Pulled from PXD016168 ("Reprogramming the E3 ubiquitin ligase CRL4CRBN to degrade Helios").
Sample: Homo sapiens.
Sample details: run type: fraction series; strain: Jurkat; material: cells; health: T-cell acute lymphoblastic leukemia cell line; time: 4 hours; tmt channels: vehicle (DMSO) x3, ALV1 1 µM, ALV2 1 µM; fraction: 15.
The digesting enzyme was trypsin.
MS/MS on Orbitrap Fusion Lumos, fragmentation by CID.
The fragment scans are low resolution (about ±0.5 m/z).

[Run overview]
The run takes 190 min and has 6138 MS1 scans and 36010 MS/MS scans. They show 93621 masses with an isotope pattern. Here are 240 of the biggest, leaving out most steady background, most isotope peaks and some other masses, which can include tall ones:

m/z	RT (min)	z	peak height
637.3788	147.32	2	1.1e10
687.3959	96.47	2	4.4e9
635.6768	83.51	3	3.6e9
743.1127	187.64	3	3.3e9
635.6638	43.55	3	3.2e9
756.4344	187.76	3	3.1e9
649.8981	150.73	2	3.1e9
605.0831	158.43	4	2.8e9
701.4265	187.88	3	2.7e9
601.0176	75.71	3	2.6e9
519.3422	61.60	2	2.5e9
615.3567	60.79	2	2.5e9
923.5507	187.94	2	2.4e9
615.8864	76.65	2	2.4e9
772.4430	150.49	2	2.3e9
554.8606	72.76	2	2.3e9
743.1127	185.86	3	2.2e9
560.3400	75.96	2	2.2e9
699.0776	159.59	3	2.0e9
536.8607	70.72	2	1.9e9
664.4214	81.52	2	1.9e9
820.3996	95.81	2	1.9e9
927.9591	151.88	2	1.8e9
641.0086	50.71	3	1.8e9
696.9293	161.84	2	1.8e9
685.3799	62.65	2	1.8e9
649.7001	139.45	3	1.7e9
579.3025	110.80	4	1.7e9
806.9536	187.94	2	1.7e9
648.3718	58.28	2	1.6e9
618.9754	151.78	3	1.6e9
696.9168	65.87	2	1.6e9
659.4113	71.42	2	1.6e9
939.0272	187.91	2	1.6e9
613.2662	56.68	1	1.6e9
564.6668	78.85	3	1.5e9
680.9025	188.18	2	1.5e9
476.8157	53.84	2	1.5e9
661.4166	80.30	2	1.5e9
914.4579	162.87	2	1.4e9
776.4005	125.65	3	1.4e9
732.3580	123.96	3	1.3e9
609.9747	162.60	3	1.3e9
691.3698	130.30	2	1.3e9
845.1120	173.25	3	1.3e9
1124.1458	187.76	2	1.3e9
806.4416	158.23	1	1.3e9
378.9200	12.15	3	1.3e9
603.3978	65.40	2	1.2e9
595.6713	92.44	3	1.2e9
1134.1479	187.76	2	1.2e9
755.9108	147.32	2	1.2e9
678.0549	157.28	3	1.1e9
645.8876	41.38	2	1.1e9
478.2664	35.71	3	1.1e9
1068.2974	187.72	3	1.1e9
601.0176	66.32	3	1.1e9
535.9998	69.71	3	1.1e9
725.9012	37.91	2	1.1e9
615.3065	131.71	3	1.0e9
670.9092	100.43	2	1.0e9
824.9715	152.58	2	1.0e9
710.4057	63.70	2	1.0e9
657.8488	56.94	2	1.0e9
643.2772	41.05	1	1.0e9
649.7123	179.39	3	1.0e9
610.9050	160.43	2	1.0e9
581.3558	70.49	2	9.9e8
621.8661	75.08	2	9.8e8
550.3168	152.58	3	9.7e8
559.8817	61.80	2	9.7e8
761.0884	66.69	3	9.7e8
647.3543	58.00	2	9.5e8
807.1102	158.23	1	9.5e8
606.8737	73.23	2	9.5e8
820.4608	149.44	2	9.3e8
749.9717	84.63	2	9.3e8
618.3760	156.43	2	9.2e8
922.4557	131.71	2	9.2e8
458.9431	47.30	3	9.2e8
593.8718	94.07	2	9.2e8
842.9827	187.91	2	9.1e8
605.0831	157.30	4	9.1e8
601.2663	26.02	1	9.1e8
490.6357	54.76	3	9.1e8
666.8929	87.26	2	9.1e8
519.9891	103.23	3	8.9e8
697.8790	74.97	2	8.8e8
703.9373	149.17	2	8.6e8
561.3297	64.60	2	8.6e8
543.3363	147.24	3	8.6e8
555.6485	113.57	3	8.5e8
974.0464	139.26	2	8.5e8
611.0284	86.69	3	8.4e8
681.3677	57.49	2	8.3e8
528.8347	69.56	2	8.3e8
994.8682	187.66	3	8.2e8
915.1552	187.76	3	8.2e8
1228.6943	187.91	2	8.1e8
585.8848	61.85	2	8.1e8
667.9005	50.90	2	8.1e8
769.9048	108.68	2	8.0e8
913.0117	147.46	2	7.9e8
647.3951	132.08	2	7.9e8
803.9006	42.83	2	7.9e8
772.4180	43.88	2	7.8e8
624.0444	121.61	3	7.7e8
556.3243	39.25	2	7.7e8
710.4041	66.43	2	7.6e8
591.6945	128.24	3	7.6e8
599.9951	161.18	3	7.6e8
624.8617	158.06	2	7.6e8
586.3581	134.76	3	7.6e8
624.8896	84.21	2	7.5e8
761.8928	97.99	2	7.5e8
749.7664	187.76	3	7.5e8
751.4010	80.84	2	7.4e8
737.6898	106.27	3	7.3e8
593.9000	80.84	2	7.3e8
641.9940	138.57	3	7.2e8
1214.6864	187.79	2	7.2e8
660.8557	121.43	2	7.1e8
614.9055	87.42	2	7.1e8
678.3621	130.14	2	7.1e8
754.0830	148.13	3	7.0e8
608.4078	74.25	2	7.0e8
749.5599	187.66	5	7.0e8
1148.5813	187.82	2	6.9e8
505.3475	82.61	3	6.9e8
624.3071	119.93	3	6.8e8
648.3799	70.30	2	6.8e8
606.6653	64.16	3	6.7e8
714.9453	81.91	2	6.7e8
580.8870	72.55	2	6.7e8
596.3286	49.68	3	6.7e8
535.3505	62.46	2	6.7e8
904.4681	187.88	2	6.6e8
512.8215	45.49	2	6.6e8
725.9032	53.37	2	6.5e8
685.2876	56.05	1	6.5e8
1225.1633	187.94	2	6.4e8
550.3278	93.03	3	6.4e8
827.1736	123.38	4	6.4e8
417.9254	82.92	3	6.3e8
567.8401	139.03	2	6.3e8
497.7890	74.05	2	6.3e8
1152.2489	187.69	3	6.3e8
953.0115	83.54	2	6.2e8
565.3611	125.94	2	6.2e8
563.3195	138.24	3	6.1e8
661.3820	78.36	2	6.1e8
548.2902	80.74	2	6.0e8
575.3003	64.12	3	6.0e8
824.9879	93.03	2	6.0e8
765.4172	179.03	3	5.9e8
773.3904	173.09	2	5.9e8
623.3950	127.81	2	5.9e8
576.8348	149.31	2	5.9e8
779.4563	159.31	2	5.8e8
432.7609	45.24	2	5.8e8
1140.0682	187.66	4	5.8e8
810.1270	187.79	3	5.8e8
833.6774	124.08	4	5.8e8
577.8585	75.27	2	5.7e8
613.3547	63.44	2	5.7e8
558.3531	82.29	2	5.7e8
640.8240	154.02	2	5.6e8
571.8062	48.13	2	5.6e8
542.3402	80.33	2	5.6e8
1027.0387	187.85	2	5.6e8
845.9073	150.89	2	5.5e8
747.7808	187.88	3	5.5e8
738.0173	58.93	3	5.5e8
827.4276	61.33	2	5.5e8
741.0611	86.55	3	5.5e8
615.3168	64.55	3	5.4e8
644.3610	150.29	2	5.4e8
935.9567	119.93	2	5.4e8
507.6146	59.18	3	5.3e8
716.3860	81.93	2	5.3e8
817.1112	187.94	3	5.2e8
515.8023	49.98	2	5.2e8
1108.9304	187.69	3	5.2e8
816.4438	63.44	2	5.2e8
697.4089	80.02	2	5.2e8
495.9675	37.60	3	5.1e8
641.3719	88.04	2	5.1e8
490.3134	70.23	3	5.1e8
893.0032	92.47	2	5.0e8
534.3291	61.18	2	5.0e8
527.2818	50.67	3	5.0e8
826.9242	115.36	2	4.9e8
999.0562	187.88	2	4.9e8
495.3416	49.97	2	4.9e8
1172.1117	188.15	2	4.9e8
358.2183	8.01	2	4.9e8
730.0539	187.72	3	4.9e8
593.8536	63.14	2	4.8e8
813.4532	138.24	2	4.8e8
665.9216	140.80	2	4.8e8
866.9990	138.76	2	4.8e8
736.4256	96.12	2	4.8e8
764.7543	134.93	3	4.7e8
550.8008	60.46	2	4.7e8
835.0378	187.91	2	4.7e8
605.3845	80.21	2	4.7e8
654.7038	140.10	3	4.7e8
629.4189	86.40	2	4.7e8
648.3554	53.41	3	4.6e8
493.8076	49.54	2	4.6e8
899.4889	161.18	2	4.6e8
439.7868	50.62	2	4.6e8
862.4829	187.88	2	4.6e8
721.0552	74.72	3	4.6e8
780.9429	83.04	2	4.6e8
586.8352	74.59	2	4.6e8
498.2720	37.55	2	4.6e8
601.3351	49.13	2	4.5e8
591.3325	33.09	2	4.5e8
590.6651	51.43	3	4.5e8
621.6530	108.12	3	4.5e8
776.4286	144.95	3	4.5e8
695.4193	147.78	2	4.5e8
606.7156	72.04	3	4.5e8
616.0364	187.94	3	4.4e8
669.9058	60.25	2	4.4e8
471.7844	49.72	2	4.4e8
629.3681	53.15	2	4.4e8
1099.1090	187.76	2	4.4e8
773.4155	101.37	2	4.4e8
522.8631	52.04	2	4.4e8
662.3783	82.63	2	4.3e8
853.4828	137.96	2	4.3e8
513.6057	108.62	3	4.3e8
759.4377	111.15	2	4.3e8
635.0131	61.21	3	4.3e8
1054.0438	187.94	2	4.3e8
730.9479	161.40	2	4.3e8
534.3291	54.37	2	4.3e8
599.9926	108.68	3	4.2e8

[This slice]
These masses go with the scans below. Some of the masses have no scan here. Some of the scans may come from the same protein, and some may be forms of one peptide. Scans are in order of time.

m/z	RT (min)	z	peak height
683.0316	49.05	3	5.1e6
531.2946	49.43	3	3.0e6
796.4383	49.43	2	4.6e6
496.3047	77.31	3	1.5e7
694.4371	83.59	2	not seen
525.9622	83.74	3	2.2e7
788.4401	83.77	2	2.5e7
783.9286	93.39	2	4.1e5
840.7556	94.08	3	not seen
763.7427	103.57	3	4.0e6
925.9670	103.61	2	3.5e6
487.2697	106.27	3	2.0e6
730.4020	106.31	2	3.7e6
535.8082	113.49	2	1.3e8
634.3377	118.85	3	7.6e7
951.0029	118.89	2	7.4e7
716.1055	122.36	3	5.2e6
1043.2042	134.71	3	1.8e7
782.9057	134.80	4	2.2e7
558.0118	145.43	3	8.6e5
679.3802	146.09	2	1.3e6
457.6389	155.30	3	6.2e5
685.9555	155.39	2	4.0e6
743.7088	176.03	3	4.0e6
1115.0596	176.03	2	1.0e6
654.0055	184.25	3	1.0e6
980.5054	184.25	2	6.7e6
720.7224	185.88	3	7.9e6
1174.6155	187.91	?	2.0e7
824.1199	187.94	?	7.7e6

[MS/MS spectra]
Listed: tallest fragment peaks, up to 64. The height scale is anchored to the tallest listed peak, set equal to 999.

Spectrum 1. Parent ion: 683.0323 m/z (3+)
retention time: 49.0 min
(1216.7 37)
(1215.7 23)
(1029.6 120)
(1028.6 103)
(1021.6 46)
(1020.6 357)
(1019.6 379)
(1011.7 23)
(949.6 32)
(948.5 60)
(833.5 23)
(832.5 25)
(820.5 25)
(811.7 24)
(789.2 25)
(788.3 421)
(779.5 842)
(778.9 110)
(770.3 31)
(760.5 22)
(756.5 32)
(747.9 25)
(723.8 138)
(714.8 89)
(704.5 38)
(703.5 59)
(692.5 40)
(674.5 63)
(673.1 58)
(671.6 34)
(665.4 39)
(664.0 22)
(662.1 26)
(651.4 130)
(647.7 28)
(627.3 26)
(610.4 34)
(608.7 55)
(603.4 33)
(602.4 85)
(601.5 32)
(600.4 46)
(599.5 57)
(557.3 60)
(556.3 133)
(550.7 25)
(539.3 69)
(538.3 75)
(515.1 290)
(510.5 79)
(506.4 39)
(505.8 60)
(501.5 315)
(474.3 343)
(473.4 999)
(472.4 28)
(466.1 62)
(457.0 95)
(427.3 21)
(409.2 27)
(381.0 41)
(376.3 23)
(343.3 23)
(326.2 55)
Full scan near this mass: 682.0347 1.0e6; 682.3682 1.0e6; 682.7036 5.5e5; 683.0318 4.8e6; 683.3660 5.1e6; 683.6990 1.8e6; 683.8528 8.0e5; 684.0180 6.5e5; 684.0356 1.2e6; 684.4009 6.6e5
Sequences that fit:
- (+229.16)-SSPVC(+57.02)STAPVETEPK(+229.16): almost certain
Source protein: Autophagy-related protein 2 homolog B (ATG2B, Q96BY7)
Assigned peaks:
y2 473.4
y2 isotope 474.3
b8-H2O 2+ or b3 501.5
y7 2+ 515.1
y3 602.4
y3 isotope 603.4
y4 703.5
b12 2+ 723.8
b5 760.5
b13-H2O 2+ 778.9
b13 2+ 788.3
y5 832.5
b7 948.5
b7 isotope 949.6
b8 1019.6
y7 1028.6
b10 1215.7

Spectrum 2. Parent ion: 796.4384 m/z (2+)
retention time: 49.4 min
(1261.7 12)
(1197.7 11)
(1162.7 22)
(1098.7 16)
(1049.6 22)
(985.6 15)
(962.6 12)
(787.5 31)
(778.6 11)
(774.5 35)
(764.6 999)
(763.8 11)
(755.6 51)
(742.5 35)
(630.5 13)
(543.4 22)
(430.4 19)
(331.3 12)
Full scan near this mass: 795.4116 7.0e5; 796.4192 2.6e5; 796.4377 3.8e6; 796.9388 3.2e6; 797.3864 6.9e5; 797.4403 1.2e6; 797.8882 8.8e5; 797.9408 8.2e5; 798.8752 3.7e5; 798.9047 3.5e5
Sequences that fit:
- (+229.16)-TVLSGSIM(+15.99)QGTPR: highly likely
Source protein: Nuclear receptor corepressor 1 (NCOR1, O75376)
Assigned peaks:
b1 331.3
b3 543.4
b4 630.5
b6 774.5
parent-H2O 2+ 787.5
y9 962.6
y10 1049.6
y12 1261.7

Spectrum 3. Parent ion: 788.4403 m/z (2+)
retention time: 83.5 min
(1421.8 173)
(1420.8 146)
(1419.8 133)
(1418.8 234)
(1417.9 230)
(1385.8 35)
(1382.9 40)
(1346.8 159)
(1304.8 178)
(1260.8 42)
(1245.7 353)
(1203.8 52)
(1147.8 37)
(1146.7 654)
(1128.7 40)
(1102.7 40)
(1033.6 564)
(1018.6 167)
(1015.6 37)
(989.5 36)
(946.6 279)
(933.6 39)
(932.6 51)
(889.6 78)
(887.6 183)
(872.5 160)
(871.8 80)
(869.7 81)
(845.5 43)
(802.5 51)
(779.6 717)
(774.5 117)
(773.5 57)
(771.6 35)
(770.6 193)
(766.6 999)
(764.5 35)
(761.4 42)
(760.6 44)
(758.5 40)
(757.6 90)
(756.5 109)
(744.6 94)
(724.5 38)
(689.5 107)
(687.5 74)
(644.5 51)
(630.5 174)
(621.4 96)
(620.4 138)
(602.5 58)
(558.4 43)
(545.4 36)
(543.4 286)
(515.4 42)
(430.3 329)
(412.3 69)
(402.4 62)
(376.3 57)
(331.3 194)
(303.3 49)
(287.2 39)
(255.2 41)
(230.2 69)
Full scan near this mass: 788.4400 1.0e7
Against scan 2, the neutral mass is about 16.00 Da lighter. Recurring here: scan 2's b1, b3, b4 and b6. Moved by the same mass: that scan's y9 to 946.6, y10 to 1033.6, y12 to 1245.7.
Sequences that fit:
- (+229.16)-TVLSGSIMQGTPR: almost certain
Source protein: Nuclear receptor corepressor 1 (NCOR1, O75376)
Assigned peaks:
y2-NH3 255.2
a1 303.3
b1 331.3
a2 402.4
y4 or b2 430.3
a3 515.4
b3 543.4
y5 558.4
a4 602.5
b4 630.5
b5 687.5
y6 689.5
b6-H2O 756.5
b6 774.5
parent-H2O 2+ 779.6
y7 802.5
b7-H2O 869.7
y8-NH3 872.5
b7 887.6
y8 889.6
y9 946.6
y10-H2O 1015.6
b8 1018.6
y10 1033.6
y11 or b9 1146.7
b10 1203.8
y12 1245.7
b11 1304.8

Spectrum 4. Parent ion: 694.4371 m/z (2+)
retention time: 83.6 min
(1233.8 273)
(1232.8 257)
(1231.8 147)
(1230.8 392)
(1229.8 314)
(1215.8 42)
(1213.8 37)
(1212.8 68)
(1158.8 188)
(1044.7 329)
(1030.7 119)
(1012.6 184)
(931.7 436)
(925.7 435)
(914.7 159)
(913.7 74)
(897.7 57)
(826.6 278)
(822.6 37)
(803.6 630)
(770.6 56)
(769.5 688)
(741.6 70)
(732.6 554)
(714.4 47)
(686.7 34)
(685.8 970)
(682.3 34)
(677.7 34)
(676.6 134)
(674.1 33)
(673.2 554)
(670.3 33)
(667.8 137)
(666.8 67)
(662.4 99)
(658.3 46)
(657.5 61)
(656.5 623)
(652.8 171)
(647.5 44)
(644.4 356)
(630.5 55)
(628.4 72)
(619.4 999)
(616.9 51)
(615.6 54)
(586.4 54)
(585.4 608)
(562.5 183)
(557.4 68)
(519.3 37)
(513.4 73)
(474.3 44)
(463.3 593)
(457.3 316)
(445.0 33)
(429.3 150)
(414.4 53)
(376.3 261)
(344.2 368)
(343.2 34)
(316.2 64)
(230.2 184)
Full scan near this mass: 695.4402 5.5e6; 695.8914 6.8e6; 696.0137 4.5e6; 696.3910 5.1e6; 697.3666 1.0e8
Sequences that fit:
- (+229.16)-NLQALGVSK(+229.16): almost certain
Source protein: tRNA wybutosine-synthesizing protein 2 homolog (TRMT12, Q53H54)
Assigned peaks:
a1 316.2
b1 344.2
y1 376.3
a2 429.3
b2 457.3
y2 463.3
a3 557.4
y3 562.5
b3 585.4
b3 isotope 586.4
y4 619.4
a4 628.4
b4 656.5
b4 isotope 657.5
parent-H2O 2+ 685.8
y5-H2O 714.4
y5 732.6
a5 741.6
b5 769.5
b5 isotope 770.6
y6 803.6
b6 826.6
a7 897.7
y7-H2O 913.7
y7-NH3 914.7
b7 925.7
y7 931.7
b8 1012.6
y8 1044.7

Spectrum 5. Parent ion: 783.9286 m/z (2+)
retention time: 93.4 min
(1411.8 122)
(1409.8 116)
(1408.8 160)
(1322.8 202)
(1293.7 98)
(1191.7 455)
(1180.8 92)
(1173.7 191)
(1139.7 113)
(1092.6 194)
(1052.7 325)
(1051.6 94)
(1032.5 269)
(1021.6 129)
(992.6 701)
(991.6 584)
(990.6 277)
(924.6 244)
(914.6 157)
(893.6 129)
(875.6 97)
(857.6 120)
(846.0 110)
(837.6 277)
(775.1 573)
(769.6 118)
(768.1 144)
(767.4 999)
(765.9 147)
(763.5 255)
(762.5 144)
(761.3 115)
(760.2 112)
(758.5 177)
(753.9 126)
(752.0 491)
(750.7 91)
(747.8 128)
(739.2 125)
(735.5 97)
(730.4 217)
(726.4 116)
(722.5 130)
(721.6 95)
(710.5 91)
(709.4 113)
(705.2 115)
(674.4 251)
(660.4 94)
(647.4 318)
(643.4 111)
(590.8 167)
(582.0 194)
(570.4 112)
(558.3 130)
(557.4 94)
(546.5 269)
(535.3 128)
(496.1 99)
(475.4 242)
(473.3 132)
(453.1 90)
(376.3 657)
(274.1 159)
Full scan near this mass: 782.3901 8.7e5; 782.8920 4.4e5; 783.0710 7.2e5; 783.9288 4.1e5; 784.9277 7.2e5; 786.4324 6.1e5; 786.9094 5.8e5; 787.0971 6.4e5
Sequences that fit:
- SWLQQSYQAVK(+229.16): almost certain
Source protein: BSD domain-containing protein 1 (BSDC1, Q9NW68)
Assigned peaks:
b2 274.1
y1 376.3
y2 475.4
y3 546.5
b5 643.4
y9 2+ 647.4
y4 674.4
b6 730.4
parent-H2O 2+ 775.1
y5 837.6
b7 893.6
y6 924.6
b8 1021.6
y7 1052.7
b9 1092.6
y8 1180.8
b10 1191.7
y9 1293.7

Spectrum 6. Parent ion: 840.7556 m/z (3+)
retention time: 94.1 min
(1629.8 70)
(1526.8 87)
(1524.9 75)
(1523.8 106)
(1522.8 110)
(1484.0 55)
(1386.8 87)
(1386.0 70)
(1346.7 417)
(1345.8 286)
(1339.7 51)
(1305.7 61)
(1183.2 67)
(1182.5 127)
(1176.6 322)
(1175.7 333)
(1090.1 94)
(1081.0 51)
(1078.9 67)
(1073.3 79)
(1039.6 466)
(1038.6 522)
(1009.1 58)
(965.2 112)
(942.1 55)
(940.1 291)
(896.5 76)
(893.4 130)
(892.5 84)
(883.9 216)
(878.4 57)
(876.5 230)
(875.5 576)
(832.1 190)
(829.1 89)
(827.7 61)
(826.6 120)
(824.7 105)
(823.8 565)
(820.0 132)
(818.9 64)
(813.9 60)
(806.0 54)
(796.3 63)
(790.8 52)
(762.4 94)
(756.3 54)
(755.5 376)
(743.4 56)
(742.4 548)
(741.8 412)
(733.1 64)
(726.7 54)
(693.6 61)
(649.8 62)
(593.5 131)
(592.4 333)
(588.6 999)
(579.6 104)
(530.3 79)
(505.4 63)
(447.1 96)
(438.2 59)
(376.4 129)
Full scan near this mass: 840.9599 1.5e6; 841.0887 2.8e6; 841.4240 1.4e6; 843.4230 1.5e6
Sequences that fit:
- (+229.16)-IEQC(+57.02)DYPPLPGEHYSEK(+229.16): almost certain
Source protein: Serine/threonine-protein kinase Nek6 (NEK6, Q9HC98)
Assigned peaks:
y1 376.4
y5 2+ 447.1
y2 505.4
y8-H2O 2+ 579.6
y8 2+ 588.6
y3 592.4
y3 isotope 593.5
y10 2+ 693.6
y11-H2O 2+ 733.1
y11 2+ or b11-H2O 2+ 741.8
y4 755.5
y4 isotope 756.3
b12-H2O 2+ 806.0
y12 2+ 823.8
b5 875.5
b5 isotope 876.5
b13 2+ 883.9
y5 892.5
b14 2+ 965.2
b6 1038.6
b16 2+ 1073.3
y8 1175.7
b9 1345.8

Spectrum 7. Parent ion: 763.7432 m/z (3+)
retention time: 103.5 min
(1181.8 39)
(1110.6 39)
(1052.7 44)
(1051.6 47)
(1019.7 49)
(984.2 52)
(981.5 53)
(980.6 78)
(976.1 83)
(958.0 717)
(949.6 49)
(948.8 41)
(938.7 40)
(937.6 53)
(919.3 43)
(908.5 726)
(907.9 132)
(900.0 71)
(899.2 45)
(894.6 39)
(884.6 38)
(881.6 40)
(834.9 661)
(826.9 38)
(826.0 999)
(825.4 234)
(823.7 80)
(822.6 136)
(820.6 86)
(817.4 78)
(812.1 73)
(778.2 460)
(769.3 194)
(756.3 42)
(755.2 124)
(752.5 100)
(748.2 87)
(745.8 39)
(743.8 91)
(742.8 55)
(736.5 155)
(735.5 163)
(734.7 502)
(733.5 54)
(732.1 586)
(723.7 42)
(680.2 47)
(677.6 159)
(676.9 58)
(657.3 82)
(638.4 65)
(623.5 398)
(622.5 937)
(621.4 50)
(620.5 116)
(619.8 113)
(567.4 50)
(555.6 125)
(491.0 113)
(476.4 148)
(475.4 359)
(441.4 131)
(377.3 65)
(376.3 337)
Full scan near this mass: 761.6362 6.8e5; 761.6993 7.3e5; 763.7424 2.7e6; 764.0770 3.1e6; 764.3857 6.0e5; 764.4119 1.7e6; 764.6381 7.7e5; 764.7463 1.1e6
Sequences that fit:
- (+229.16)-SHIANEVEENDSIFVK(+229.16): almost certain
Source protein: Fanconi anemia group D2 protein (FANCD2, Q9BXW9)
Assigned peaks:
y1 376.3
y1 isotope 377.3
b6 2+ 441.4
y2 475.4
y2 isotope 476.4
b7 2+ 491.0
b8 2+ 555.6
b3 567.4
b9 2+ 619.8
y3 622.5
y3 isotope 623.5
b4 638.4
b10 2+ 676.9
b11 2+ 734.7
y4 735.5
b5 752.5
b12 2+ 778.2
y5 822.6
y5 isotope 823.7
b13-H2O 2+ 825.4
b13 2+ 834.9
b6 881.6
b14 2+ 907.9
y6 937.6
y6 isotope 938.7
b15 2+ 958.0
b7 980.6
b7 isotope 981.5
y7 1051.6

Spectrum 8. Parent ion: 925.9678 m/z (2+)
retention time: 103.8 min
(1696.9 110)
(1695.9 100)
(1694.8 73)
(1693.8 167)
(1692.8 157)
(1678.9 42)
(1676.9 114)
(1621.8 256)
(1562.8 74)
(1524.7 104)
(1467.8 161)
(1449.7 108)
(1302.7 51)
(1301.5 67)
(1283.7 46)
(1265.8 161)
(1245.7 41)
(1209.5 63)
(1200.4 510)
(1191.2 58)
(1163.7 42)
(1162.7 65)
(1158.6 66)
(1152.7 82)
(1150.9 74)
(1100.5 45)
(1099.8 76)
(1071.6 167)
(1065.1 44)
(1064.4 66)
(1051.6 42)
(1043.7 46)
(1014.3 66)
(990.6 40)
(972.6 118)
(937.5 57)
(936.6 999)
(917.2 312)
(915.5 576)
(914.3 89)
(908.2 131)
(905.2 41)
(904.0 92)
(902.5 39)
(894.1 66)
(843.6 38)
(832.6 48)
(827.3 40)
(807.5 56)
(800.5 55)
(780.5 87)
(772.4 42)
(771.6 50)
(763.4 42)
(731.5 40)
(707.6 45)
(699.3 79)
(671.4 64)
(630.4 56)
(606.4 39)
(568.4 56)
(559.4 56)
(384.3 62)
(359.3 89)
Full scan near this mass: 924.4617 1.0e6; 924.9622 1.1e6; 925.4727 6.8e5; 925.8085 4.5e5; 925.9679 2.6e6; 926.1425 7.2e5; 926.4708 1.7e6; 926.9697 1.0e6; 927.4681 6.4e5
Sequences that fit:
- (+229.16)-PGPSMTDGVSSGFLNR: almost certain
Source protein: Isoform 2 of Myomegalin (PDE4DIP, Q5VU43-2) (or a close relative)
Assigned peaks:
b4 568.4
y5 606.4
a5 671.4
b5 699.3
y7-NH3 763.4
y7 780.5
b6 800.5
b7 915.5
parent-H2O 2+ 917.2
y9 936.6
y9 isotope 937.5
b8 972.6
a9 1043.7
y10 1051.6
b9 1071.6
y11 1152.7
b10 1158.6
b11 1245.7
y12 1283.7
b13 1449.7
y14 1467.8
y15 1524.7
b14 1562.8
b15 1676.9

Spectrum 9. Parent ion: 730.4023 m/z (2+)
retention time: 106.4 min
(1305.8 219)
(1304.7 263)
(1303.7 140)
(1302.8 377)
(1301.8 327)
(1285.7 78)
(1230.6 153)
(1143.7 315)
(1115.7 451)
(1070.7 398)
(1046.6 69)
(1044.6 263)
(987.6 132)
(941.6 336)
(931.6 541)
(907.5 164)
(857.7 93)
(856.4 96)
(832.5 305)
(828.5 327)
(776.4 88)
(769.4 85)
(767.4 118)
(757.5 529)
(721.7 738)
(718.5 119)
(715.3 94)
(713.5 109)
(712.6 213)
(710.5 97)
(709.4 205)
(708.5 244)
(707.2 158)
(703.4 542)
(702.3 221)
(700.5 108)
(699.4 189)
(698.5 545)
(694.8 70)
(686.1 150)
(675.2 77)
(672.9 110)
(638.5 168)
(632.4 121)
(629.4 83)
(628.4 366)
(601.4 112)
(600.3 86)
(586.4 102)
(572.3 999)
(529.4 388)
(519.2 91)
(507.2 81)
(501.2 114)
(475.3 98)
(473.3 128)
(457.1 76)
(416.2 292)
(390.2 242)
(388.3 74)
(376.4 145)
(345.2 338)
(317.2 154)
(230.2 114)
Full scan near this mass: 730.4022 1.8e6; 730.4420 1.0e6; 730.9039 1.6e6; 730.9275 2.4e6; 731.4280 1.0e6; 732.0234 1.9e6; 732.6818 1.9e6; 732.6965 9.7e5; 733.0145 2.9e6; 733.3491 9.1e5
Sequences that fit:
- (+229.16)-DAIVEALETNR: almost certain
Source protein: SNF-related serine/threonine-protein kinase (SNRK, Q9NRH2)
Assigned peaks:
a1 317.2
b1 345.2
a2 388.3
y3 390.2
b2 416.2
y4 519.2
b3 529.4
b4 628.4
b4 isotope 629.4
y5 632.4
y6 703.4
parent-H2O 2+ 721.7
b5 757.5
b6 828.5
y7 832.5
y8 931.6
b7 941.6
y9 1044.6
b8 1070.7
y10 1115.7
b10 1285.7

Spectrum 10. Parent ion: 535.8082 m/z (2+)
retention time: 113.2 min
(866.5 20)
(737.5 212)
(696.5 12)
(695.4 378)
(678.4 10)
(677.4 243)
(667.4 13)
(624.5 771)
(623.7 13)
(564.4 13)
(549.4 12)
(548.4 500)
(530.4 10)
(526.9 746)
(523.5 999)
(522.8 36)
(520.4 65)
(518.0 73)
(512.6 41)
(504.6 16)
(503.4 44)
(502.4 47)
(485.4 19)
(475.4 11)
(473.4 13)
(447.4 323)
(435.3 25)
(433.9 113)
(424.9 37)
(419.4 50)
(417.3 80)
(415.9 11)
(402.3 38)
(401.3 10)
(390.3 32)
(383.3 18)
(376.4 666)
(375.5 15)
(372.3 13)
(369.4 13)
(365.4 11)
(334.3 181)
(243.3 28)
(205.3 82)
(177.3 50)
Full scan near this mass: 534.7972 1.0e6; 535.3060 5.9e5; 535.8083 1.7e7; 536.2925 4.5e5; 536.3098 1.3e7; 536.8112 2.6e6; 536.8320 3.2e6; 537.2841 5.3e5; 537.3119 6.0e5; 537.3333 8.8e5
Sequences that fit:
- GFELTFK(+229.16): almost certain
Source protein: Dolichyl-diphosphooligosaccharide--protein glycosyltransferase 48 kDa subunit (DDOST, P39656)
Assigned peaks:
a2 177.3
b2 205.3
b3 334.3
y1 376.4
a4 419.4
y5-H2O 2+ 424.9
y5 2+ 433.9
b4 447.4
a5 520.4
y2 523.5
parent-H2O 2+ 526.9
b5 548.4
b5 isotope 549.4
y3 624.5
b6-H2O 677.4
b6-H2O isotope 678.4
b6 695.4
b6 isotope 696.5
y4 737.5
y5 866.5

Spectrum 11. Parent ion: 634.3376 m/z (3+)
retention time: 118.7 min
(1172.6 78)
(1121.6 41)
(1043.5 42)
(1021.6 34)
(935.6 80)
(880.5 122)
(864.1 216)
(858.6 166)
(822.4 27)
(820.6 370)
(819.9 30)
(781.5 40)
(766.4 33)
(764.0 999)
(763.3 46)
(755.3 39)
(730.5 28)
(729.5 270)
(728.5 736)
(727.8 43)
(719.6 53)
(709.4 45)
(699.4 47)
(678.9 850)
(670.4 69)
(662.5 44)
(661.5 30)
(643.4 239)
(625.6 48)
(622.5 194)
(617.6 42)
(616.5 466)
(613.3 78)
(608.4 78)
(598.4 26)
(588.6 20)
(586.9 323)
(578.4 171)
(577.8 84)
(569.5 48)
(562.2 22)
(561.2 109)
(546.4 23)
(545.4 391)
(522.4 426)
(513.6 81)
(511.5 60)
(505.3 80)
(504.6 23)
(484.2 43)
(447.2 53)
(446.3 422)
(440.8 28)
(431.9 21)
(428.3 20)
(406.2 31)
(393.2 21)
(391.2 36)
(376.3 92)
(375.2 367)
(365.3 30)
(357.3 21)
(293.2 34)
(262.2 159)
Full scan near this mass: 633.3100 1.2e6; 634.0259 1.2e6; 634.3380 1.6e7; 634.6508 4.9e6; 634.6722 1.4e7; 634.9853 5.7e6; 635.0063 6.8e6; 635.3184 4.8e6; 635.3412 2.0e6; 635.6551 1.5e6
Sequences that fit:
- (+229.16)-YSQTGNYELAVALSR: almost certain
Source protein: Dolichyl-diphosphooligosaccharide--protein glycosyltransferase 48 kDa subunit (DDOST, P39656)
Assigned peaks:
y2 262.2
y3 375.2
y3 isotope 376.3
b1 393.2
y4-H2O 428.3
y4 446.3
y4 isotope 447.2
y9 2+ 511.5
b7 2+ 522.4
y5 545.4
y5 isotope 546.4
b8-H2O 2+ 577.8
b8 2+ 586.9
y6-H2O 598.4
b3 608.4
y6 616.5
y6 isotope 617.6
b9 2+ 643.4
b10 2+ 678.9
b4 709.4
b11 2+ 728.5
b12 2+ 764.0
b5 766.4
b13 2+ 820.6
y8 858.6
b14 2+ 864.1
b6 880.5
y9 1021.6
b7 1043.5
b8 1172.6

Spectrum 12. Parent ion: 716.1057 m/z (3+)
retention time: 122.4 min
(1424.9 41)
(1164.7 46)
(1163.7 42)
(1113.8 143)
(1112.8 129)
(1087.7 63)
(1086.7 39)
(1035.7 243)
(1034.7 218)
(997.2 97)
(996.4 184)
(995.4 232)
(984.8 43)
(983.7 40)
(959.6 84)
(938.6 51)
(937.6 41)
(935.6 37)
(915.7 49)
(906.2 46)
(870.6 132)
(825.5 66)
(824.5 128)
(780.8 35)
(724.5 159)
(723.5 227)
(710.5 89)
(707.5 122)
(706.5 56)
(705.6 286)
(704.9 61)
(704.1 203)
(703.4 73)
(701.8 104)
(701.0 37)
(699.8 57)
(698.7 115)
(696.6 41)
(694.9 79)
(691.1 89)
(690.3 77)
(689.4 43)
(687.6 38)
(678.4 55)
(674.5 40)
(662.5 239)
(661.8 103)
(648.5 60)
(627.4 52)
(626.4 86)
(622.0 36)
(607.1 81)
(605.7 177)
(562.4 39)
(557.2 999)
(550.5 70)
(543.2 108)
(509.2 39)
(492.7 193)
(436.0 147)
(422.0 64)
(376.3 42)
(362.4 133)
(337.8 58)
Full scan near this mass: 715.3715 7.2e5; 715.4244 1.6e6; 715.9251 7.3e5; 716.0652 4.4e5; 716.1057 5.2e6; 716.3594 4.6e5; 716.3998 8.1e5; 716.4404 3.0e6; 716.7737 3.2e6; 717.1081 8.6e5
Sequences that fit:
- (+229.16)-SK(+229.16)PVLEPLTPPLGSPR: almost certain
Source protein: Pleckstrin homology domain-containing family G member 2 (PLEKHG2, Q9H7P9)
Assigned peaks:
b2 2+ 337.8
y7 2+ 362.4
b4 2+ 436.0
b5 2+ 492.7
b6 2+ 557.2
b7 2+ 605.7
y6 626.4
b8 2+ 661.8
b2 674.5
parent-H2O 3+ 710.5
y7 723.5
y8 824.5
y8 isotope 825.5
b4 870.6
y15 2+ 915.7
y9 937.6
b5 983.7
y10 1034.7
b6 1112.8
y11 1163.7

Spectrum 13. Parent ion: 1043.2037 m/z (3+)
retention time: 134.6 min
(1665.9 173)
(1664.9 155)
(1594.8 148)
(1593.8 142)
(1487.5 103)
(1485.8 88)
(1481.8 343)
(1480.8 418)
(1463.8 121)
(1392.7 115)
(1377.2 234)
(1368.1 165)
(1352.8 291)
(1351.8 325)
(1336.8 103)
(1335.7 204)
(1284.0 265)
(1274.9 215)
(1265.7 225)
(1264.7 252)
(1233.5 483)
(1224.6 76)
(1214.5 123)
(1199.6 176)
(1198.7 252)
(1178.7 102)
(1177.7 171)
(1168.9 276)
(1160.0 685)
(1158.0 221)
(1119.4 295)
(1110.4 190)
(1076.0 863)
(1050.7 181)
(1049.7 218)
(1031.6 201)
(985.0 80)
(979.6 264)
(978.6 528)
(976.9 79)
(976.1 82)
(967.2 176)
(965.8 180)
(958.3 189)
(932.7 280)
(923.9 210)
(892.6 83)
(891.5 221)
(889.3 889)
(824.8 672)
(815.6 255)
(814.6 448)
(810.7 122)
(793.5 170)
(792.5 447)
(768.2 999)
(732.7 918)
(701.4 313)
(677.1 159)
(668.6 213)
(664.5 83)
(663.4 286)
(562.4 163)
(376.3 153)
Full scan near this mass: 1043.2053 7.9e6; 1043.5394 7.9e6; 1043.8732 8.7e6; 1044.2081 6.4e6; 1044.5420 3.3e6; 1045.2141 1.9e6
Sequences that fit:
- (+229.16)-DNLELPSAEHQAIESSQASVETWK(+229.16): almost certain
Source protein: Splicing factor ESS-2 homolog (ESS2, Q96DF8)
Assigned peaks:
y1 376.3
y2 562.4
y3 663.4
y3 isotope 664.5
b10 2+ 668.6
b4 701.4
b11 2+ 732.7
b12 2+ 768.2
y4 792.5
y4 isotope 793.5
b5 814.6
b5 isotope 815.6
b13 2+ 824.8
b14 2+ 889.3
y5 891.5
y5 isotope 892.6
b15 2+ 932.7
y15 2+ 965.8
b16-H2O 2+ 967.2
b16 2+ 976.1
y6 978.6
y6 isotope 979.6
y7 1049.7
y7 isotope 1050.7
b18 2+ 1076.0
b19 2+ 1119.4
y19 2+ 1158.0
b20 2+ 1168.9
y8 1177.7
y8 isotope 1178.7
b9 1198.7
b9 isotope 1199.6
y20 2+ 1214.5
b21 2+ 1233.5
y9 1264.7
y9 isotope 1265.7
b22-H2O 2+ 1274.9
b22 2+ 1284.0
b10 1335.7
b10 isotope 1336.8
y10 1351.8
y10 isotope 1352.8
y23 2+ 1392.7
b11 1463.8
y11 1480.8
y11 isotope 1481.8
y12 1593.8
y12 isotope 1594.8
y13 1664.9
y13 isotope 1665.9

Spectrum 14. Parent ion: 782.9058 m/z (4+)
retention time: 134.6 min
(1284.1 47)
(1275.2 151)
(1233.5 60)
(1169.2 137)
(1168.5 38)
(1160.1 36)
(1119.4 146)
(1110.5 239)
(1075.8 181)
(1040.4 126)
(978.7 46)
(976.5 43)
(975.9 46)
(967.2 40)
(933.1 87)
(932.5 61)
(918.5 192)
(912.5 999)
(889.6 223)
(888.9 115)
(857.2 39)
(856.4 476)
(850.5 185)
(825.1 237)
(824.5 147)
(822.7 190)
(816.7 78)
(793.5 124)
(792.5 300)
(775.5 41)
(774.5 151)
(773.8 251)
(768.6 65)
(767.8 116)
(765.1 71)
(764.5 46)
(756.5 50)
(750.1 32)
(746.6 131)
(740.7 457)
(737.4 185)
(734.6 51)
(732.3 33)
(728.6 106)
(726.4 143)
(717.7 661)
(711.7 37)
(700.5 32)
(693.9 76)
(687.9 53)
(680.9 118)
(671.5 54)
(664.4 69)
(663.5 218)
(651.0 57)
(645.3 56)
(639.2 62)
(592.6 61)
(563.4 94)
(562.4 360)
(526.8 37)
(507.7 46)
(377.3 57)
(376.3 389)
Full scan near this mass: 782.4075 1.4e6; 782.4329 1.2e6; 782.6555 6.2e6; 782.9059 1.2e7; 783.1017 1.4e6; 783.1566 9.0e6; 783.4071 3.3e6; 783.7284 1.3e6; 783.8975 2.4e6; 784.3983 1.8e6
Sequences that fit:
- (+229.16)-DNLELPSAEHQAIESSQASVETWK(+229.16) isolated at M+1: highly likely
Source protein: Splicing factor ESS-2 homolog (ESS2, Q96DF8)
Assigned peaks:
y1 376.3
y1 isotope 377.3
y2 562.4
y2 isotope 563.4
y3 663.5
y3 isotope 664.4
b12 2+ 767.8
y4-H2O 774.5
y4 792.5
y4 isotope 793.5
b14 2+ 888.9
b15 2+ 932.5
y6 978.7
b17 2+ 1040.4
b18 2+ 1075.8
b19 2+ 1119.4

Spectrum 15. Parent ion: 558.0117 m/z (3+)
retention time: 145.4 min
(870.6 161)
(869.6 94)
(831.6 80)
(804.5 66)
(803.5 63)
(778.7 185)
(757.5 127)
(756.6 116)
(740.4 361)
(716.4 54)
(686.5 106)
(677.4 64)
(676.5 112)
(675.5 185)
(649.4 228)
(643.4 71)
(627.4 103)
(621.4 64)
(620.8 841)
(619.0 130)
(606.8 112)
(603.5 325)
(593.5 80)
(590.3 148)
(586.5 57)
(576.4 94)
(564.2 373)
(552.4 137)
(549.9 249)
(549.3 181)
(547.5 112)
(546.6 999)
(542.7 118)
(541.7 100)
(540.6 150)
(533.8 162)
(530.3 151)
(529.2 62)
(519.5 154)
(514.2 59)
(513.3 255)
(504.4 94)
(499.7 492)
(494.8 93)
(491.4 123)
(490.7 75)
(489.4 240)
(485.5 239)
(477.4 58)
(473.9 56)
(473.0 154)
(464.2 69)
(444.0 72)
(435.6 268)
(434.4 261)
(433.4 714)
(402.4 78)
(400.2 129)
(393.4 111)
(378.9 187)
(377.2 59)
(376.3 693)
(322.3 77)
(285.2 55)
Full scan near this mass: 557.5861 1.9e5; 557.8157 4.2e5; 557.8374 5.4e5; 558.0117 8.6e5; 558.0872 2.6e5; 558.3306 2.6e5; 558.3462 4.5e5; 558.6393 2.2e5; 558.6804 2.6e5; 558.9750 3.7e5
Sequences that fit:
- (+229.16)-YHLLLQELGK(+229.16): almost certain
Source protein: Pleckstrin homology domain-containing family G member 2 (PLEKHG2, Q9H7P9)
Assigned peaks:
b3 2+ 322.3
y1 376.3
y1 isotope 377.2
b4 2+ 378.9
b1 or y5-H2O 2+ 393.4
y5 2+ 402.4
y2 433.4
y2 isotope 434.4
b5 2+ 435.6
b6 2+ 499.7
b2 530.3
y3 546.6
y3 isotope 547.5
b7 2+ 564.2
b8 2+ 620.8
b3 643.4
y4 675.5
b4 756.6
y5 803.5
b5 869.6

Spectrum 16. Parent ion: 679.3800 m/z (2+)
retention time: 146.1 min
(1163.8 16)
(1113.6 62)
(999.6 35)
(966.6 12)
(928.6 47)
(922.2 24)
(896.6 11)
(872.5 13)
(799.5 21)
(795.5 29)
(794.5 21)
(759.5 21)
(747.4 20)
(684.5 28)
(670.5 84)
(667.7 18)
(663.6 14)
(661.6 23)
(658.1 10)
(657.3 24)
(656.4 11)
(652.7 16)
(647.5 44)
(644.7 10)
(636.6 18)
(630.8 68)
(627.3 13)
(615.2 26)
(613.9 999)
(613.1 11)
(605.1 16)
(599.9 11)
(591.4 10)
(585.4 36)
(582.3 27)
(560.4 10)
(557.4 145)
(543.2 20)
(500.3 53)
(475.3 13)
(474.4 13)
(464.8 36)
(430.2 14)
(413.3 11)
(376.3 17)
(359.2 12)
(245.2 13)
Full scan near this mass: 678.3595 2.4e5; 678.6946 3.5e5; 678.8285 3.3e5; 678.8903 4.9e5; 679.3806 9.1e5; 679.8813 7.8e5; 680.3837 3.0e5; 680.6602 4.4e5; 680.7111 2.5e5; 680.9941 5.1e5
Sequences that fit:
- (+229.16)-NIQVDEANLL: almost certain
Source protein: Ubiquitin-conjugating enzyme E2 L3 (UBE2L3, P68036) (or a close relative)
Assigned peaks:
a3 557.4
b3 585.4
y6-NH3 657.3
parent-H2O 2+ 670.5
b4 684.5
b5 799.5
b6 928.6
b7 999.6
b8 1113.6

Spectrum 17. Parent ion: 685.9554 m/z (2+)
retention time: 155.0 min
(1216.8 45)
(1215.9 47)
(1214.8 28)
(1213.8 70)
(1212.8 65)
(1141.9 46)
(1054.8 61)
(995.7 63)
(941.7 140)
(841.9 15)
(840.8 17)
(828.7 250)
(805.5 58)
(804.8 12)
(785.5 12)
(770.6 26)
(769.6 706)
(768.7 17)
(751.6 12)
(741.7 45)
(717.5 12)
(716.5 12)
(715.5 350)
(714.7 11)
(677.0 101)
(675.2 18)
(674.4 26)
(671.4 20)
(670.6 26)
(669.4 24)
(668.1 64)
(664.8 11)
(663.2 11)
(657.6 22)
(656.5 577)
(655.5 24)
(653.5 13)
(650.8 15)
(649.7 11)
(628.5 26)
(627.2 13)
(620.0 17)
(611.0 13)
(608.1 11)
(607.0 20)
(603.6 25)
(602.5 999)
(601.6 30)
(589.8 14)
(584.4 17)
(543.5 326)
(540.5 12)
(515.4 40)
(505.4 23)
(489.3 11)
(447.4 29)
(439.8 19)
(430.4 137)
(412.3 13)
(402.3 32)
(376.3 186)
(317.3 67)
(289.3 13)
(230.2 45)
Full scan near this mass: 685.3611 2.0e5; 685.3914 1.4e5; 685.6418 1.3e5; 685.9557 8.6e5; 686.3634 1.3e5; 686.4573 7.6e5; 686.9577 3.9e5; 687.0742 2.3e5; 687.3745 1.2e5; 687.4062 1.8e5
Sequences that fit:
- (+229.16)-SLLLLPEK(+229.16): almost certain
Source protein: BRCA1-associated RING domain protein 1 (BARD1, Q99728)
Assigned peaks:
b1 317.3
y1 376.3
a2 402.3
b2 430.4
y2 505.4
a3 515.4
b3 543.5
y3 602.5
y3 isotope 603.6
a4 628.5
b4 656.5
b4 isotope 657.6
parent-H2O 2+ 677.0
y4 715.5
y4 isotope 716.5
a5 741.7
b5 769.6
b5 isotope 770.6
y5 828.7
y6 941.7
b7 995.7
y7 1054.8

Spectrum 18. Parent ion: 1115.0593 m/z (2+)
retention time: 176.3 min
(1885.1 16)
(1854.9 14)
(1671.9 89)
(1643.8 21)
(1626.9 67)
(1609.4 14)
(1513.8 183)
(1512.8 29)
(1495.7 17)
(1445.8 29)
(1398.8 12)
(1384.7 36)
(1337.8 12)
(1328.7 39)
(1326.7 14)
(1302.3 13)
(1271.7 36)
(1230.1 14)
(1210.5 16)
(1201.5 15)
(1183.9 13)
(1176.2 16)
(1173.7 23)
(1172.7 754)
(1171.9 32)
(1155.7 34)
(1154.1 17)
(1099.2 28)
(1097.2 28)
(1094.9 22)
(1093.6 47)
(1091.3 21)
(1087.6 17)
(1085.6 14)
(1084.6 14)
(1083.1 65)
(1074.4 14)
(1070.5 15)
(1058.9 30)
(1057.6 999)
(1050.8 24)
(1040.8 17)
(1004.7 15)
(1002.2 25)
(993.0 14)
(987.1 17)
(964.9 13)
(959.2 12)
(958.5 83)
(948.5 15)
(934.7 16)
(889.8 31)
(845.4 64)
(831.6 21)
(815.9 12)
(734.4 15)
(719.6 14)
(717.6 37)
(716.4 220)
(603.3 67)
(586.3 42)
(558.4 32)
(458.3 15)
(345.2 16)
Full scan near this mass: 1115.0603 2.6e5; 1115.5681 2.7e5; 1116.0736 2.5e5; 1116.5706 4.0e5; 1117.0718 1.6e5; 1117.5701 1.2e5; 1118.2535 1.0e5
Sequences that fit:
- (+229.16)-DLQMQLVDPEDIPAMER: almost certain
Source protein: Isoform 2 of Myomegalin (PDE4DIP, Q5VU43-2) (or a close relative)
Assigned peaks:
b2 458.3
a3 558.4
y5 603.3
y6 716.4
y7 831.6
b5 845.4
b6 958.5
b7 or y9 1057.6
b8-NH3 1155.7
b8 or y10 1172.7
y11 1271.7
y12 1384.7
b10 1398.8
y13 1512.8
b11 1513.8
b12 1626.9
y14 1643.8

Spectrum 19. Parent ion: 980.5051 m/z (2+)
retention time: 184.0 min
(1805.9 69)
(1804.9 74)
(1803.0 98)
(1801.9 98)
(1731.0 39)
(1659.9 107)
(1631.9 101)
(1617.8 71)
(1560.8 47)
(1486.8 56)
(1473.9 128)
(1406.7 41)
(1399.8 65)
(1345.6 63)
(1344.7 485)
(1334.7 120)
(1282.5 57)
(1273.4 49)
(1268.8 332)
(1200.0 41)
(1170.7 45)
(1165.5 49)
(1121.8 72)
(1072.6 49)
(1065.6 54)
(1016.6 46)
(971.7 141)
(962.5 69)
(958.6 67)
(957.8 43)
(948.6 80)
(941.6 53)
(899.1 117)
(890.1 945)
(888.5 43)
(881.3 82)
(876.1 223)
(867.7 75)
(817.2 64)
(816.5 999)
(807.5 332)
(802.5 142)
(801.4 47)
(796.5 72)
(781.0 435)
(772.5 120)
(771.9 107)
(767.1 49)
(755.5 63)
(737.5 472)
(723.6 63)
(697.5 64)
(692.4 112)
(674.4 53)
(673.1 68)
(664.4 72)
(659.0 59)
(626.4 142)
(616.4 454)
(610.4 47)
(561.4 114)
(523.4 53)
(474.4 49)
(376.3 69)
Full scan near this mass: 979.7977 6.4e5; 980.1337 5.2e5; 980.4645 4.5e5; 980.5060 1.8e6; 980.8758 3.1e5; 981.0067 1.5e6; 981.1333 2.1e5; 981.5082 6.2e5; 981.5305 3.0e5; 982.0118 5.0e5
Sequences that fit:
- (+229.16)-ASLDRPFTNLESAFY: almost certain
Source protein: Dolichyl-diphosphooligosaccharide--protein glycosyltransferase subunit 2 (RPN2, P04844)
Assigned peaks:
b4 or y5 616.4
b11 2+ 737.5
b5-NH3 755.5
b12-H2O 2+ 771.9
b5 772.5
b12 2+ 781.0
b13-H2O 2+ 807.5
b13 2+ 816.5
b14 2+ 890.1
parent-H2O 2+ 971.7
b7 1016.6
y10-H2O 1170.7
y11 1344.7
y11 isotope 1345.6
b11 1473.9
b12 1560.8
b13 1631.9
y14 1659.9

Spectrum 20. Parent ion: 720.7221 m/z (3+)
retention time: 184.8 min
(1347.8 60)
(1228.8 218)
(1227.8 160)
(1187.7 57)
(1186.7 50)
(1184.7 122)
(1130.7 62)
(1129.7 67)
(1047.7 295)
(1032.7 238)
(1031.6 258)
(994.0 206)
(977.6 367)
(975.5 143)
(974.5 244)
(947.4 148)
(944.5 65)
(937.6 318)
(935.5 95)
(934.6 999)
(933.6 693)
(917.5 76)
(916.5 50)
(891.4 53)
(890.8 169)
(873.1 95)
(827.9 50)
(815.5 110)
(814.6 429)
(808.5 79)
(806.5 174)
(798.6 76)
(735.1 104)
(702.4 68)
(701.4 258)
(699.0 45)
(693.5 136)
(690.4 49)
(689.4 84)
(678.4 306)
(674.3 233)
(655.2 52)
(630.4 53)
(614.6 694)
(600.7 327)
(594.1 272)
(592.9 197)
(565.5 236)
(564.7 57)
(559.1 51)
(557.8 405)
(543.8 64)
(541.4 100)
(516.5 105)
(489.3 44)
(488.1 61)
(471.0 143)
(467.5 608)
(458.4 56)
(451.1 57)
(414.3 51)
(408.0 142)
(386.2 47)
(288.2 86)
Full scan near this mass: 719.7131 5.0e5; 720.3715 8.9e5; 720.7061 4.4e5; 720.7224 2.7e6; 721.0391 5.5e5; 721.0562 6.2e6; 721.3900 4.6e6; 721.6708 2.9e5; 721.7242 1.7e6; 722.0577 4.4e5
Sequences that fit:
- (+229.16)-VLVC(+57.02)IC(+57.02)GPVPFTEQGVR: almost certain
Source protein: Cytochrome b5 reductase 4 (CYB5R4, Q7L1T6)
Assigned peaks:
b5 2+ 408.0
y8-H2O 2+ 458.4
y8 2+ 467.5
b7 2+ or y9 2+ 516.5
b3 541.4
y10 2+ 565.5
y11 2+ 594.1
b9 2+ 614.6
y12 2+ 674.3
y6 689.4
y6 isotope 690.4
b4 701.4
b4 isotope 702.4
b5 814.6
b5 isotope 815.5
y8 933.6
b6 974.5
b6 isotope 975.5
b7 1031.6
y10 1129.7
y11 1186.7
b9 1227.8

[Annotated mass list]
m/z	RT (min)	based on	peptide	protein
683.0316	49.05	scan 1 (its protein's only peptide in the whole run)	(+229.16)-SSPVC(+57.02)STAPVETEPK(+229.16)	ATG2B (rests on one peptide)
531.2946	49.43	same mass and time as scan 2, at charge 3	(+229.16)-TVLSGSIM(+15.99)QGTPR	NCOR1
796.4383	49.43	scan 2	(+229.16)-TVLSGSIM(+15.99)QGTPR	NCOR1
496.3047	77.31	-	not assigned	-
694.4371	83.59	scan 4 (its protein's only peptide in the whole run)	(+229.16)-NLQALGVSK(+229.16)	TRMT12 (rests on one peptide)
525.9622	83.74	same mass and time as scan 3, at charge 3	(+229.16)-TVLSGSIMQGTPR	NCOR1
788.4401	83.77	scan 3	(+229.16)-TVLSGSIMQGTPR	NCOR1
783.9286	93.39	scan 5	SWLQQSYQAVK(+229.16)	BSDC1
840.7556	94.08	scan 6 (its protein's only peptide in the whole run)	(+229.16)-IEQC(+57.02)DYPPLPGEHYSEK(+229.16)	NEK6 (rests on one peptide)
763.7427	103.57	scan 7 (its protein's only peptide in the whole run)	(+229.16)-SHIANEVEENDSIFVK(+229.16)	FANCD2 (rests on one peptide)
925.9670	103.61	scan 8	(+229.16)-PGPSMTDGVSSGFLNR	PDE4DIP (or a close relative)
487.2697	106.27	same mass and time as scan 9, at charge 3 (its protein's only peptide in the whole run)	(+229.16)-DAIVEALETNR	SNRK (rests on one peptide)
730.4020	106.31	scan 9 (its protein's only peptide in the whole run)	(+229.16)-DAIVEALETNR	SNRK (rests on one peptide)
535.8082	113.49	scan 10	GFELTFK(+229.16)	DDOST
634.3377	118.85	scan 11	(+229.16)-YSQTGNYELAVALSR	DDOST
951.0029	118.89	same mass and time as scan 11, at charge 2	(+229.16)-YSQTGNYELAVALSR	DDOST
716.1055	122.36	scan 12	(+229.16)-SK(+229.16)PVLEPLTPPLGSPR	PLEKHG2
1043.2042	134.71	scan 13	(+229.16)-DNLELPSAEHQAIESSQASVETWK(+229.16)	ESS2
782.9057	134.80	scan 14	(+229.16)-DNLELPSAEHQAIESSQASVETWK(+229.16) isolated at M+1	ESS2
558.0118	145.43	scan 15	(+229.16)-YHLLLQELGK(+229.16)	PLEKHG2
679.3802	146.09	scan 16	(+229.16)-NIQVDEANLL	UBE2L3 (or a close relative)
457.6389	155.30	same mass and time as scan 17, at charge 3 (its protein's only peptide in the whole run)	(+229.16)-SLLLLPEK(+229.16)	BARD1 (rests on one peptide)
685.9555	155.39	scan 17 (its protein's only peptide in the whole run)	(+229.16)-SLLLLPEK(+229.16)	BARD1 (rests on one peptide)
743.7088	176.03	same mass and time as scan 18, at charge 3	(+229.16)-DLQMQLVDPEDIPAMER	PDE4DIP (or a close relative)
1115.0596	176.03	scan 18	(+229.16)-DLQMQLVDPEDIPAMER	PDE4DIP (or a close relative)
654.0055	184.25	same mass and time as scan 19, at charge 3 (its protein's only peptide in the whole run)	(+229.16)-ASLDRPFTNLESAFY	RPN2 (rests on one peptide)
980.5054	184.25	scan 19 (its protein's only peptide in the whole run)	(+229.16)-ASLDRPFTNLESAFY	RPN2 (rests on one peptide)
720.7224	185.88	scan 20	(+229.16)-VLVC(+57.02)IC(+57.02)GPVPFTEQGVR	CYB5R4
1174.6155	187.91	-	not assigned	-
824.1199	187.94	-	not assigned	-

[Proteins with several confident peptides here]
- Scans 8 and 18: 2 peptides of Isoform 2 of Myomegalin (PDE4DIP, Q5VU43-2). These scans cover residues 324-339 and 976-992 of its 1132 residues. Each could also come from a close relative.
- Scans 10 and 11: 2 peptides of Dolichyl-diphosphooligosaccharide--protein glycosyltransferase 48 kDa subunit (DDOST, P39656). These scans cover residues 71-77 and 283-297 of its 456 residues.
- Scans 12 and 15: 2 peptides of Pleckstrin homology domain-containing family G member 2 (PLEKHG2, Q9H7P9). These scans cover residues 243-252 and 437-452 of its 1386 residues.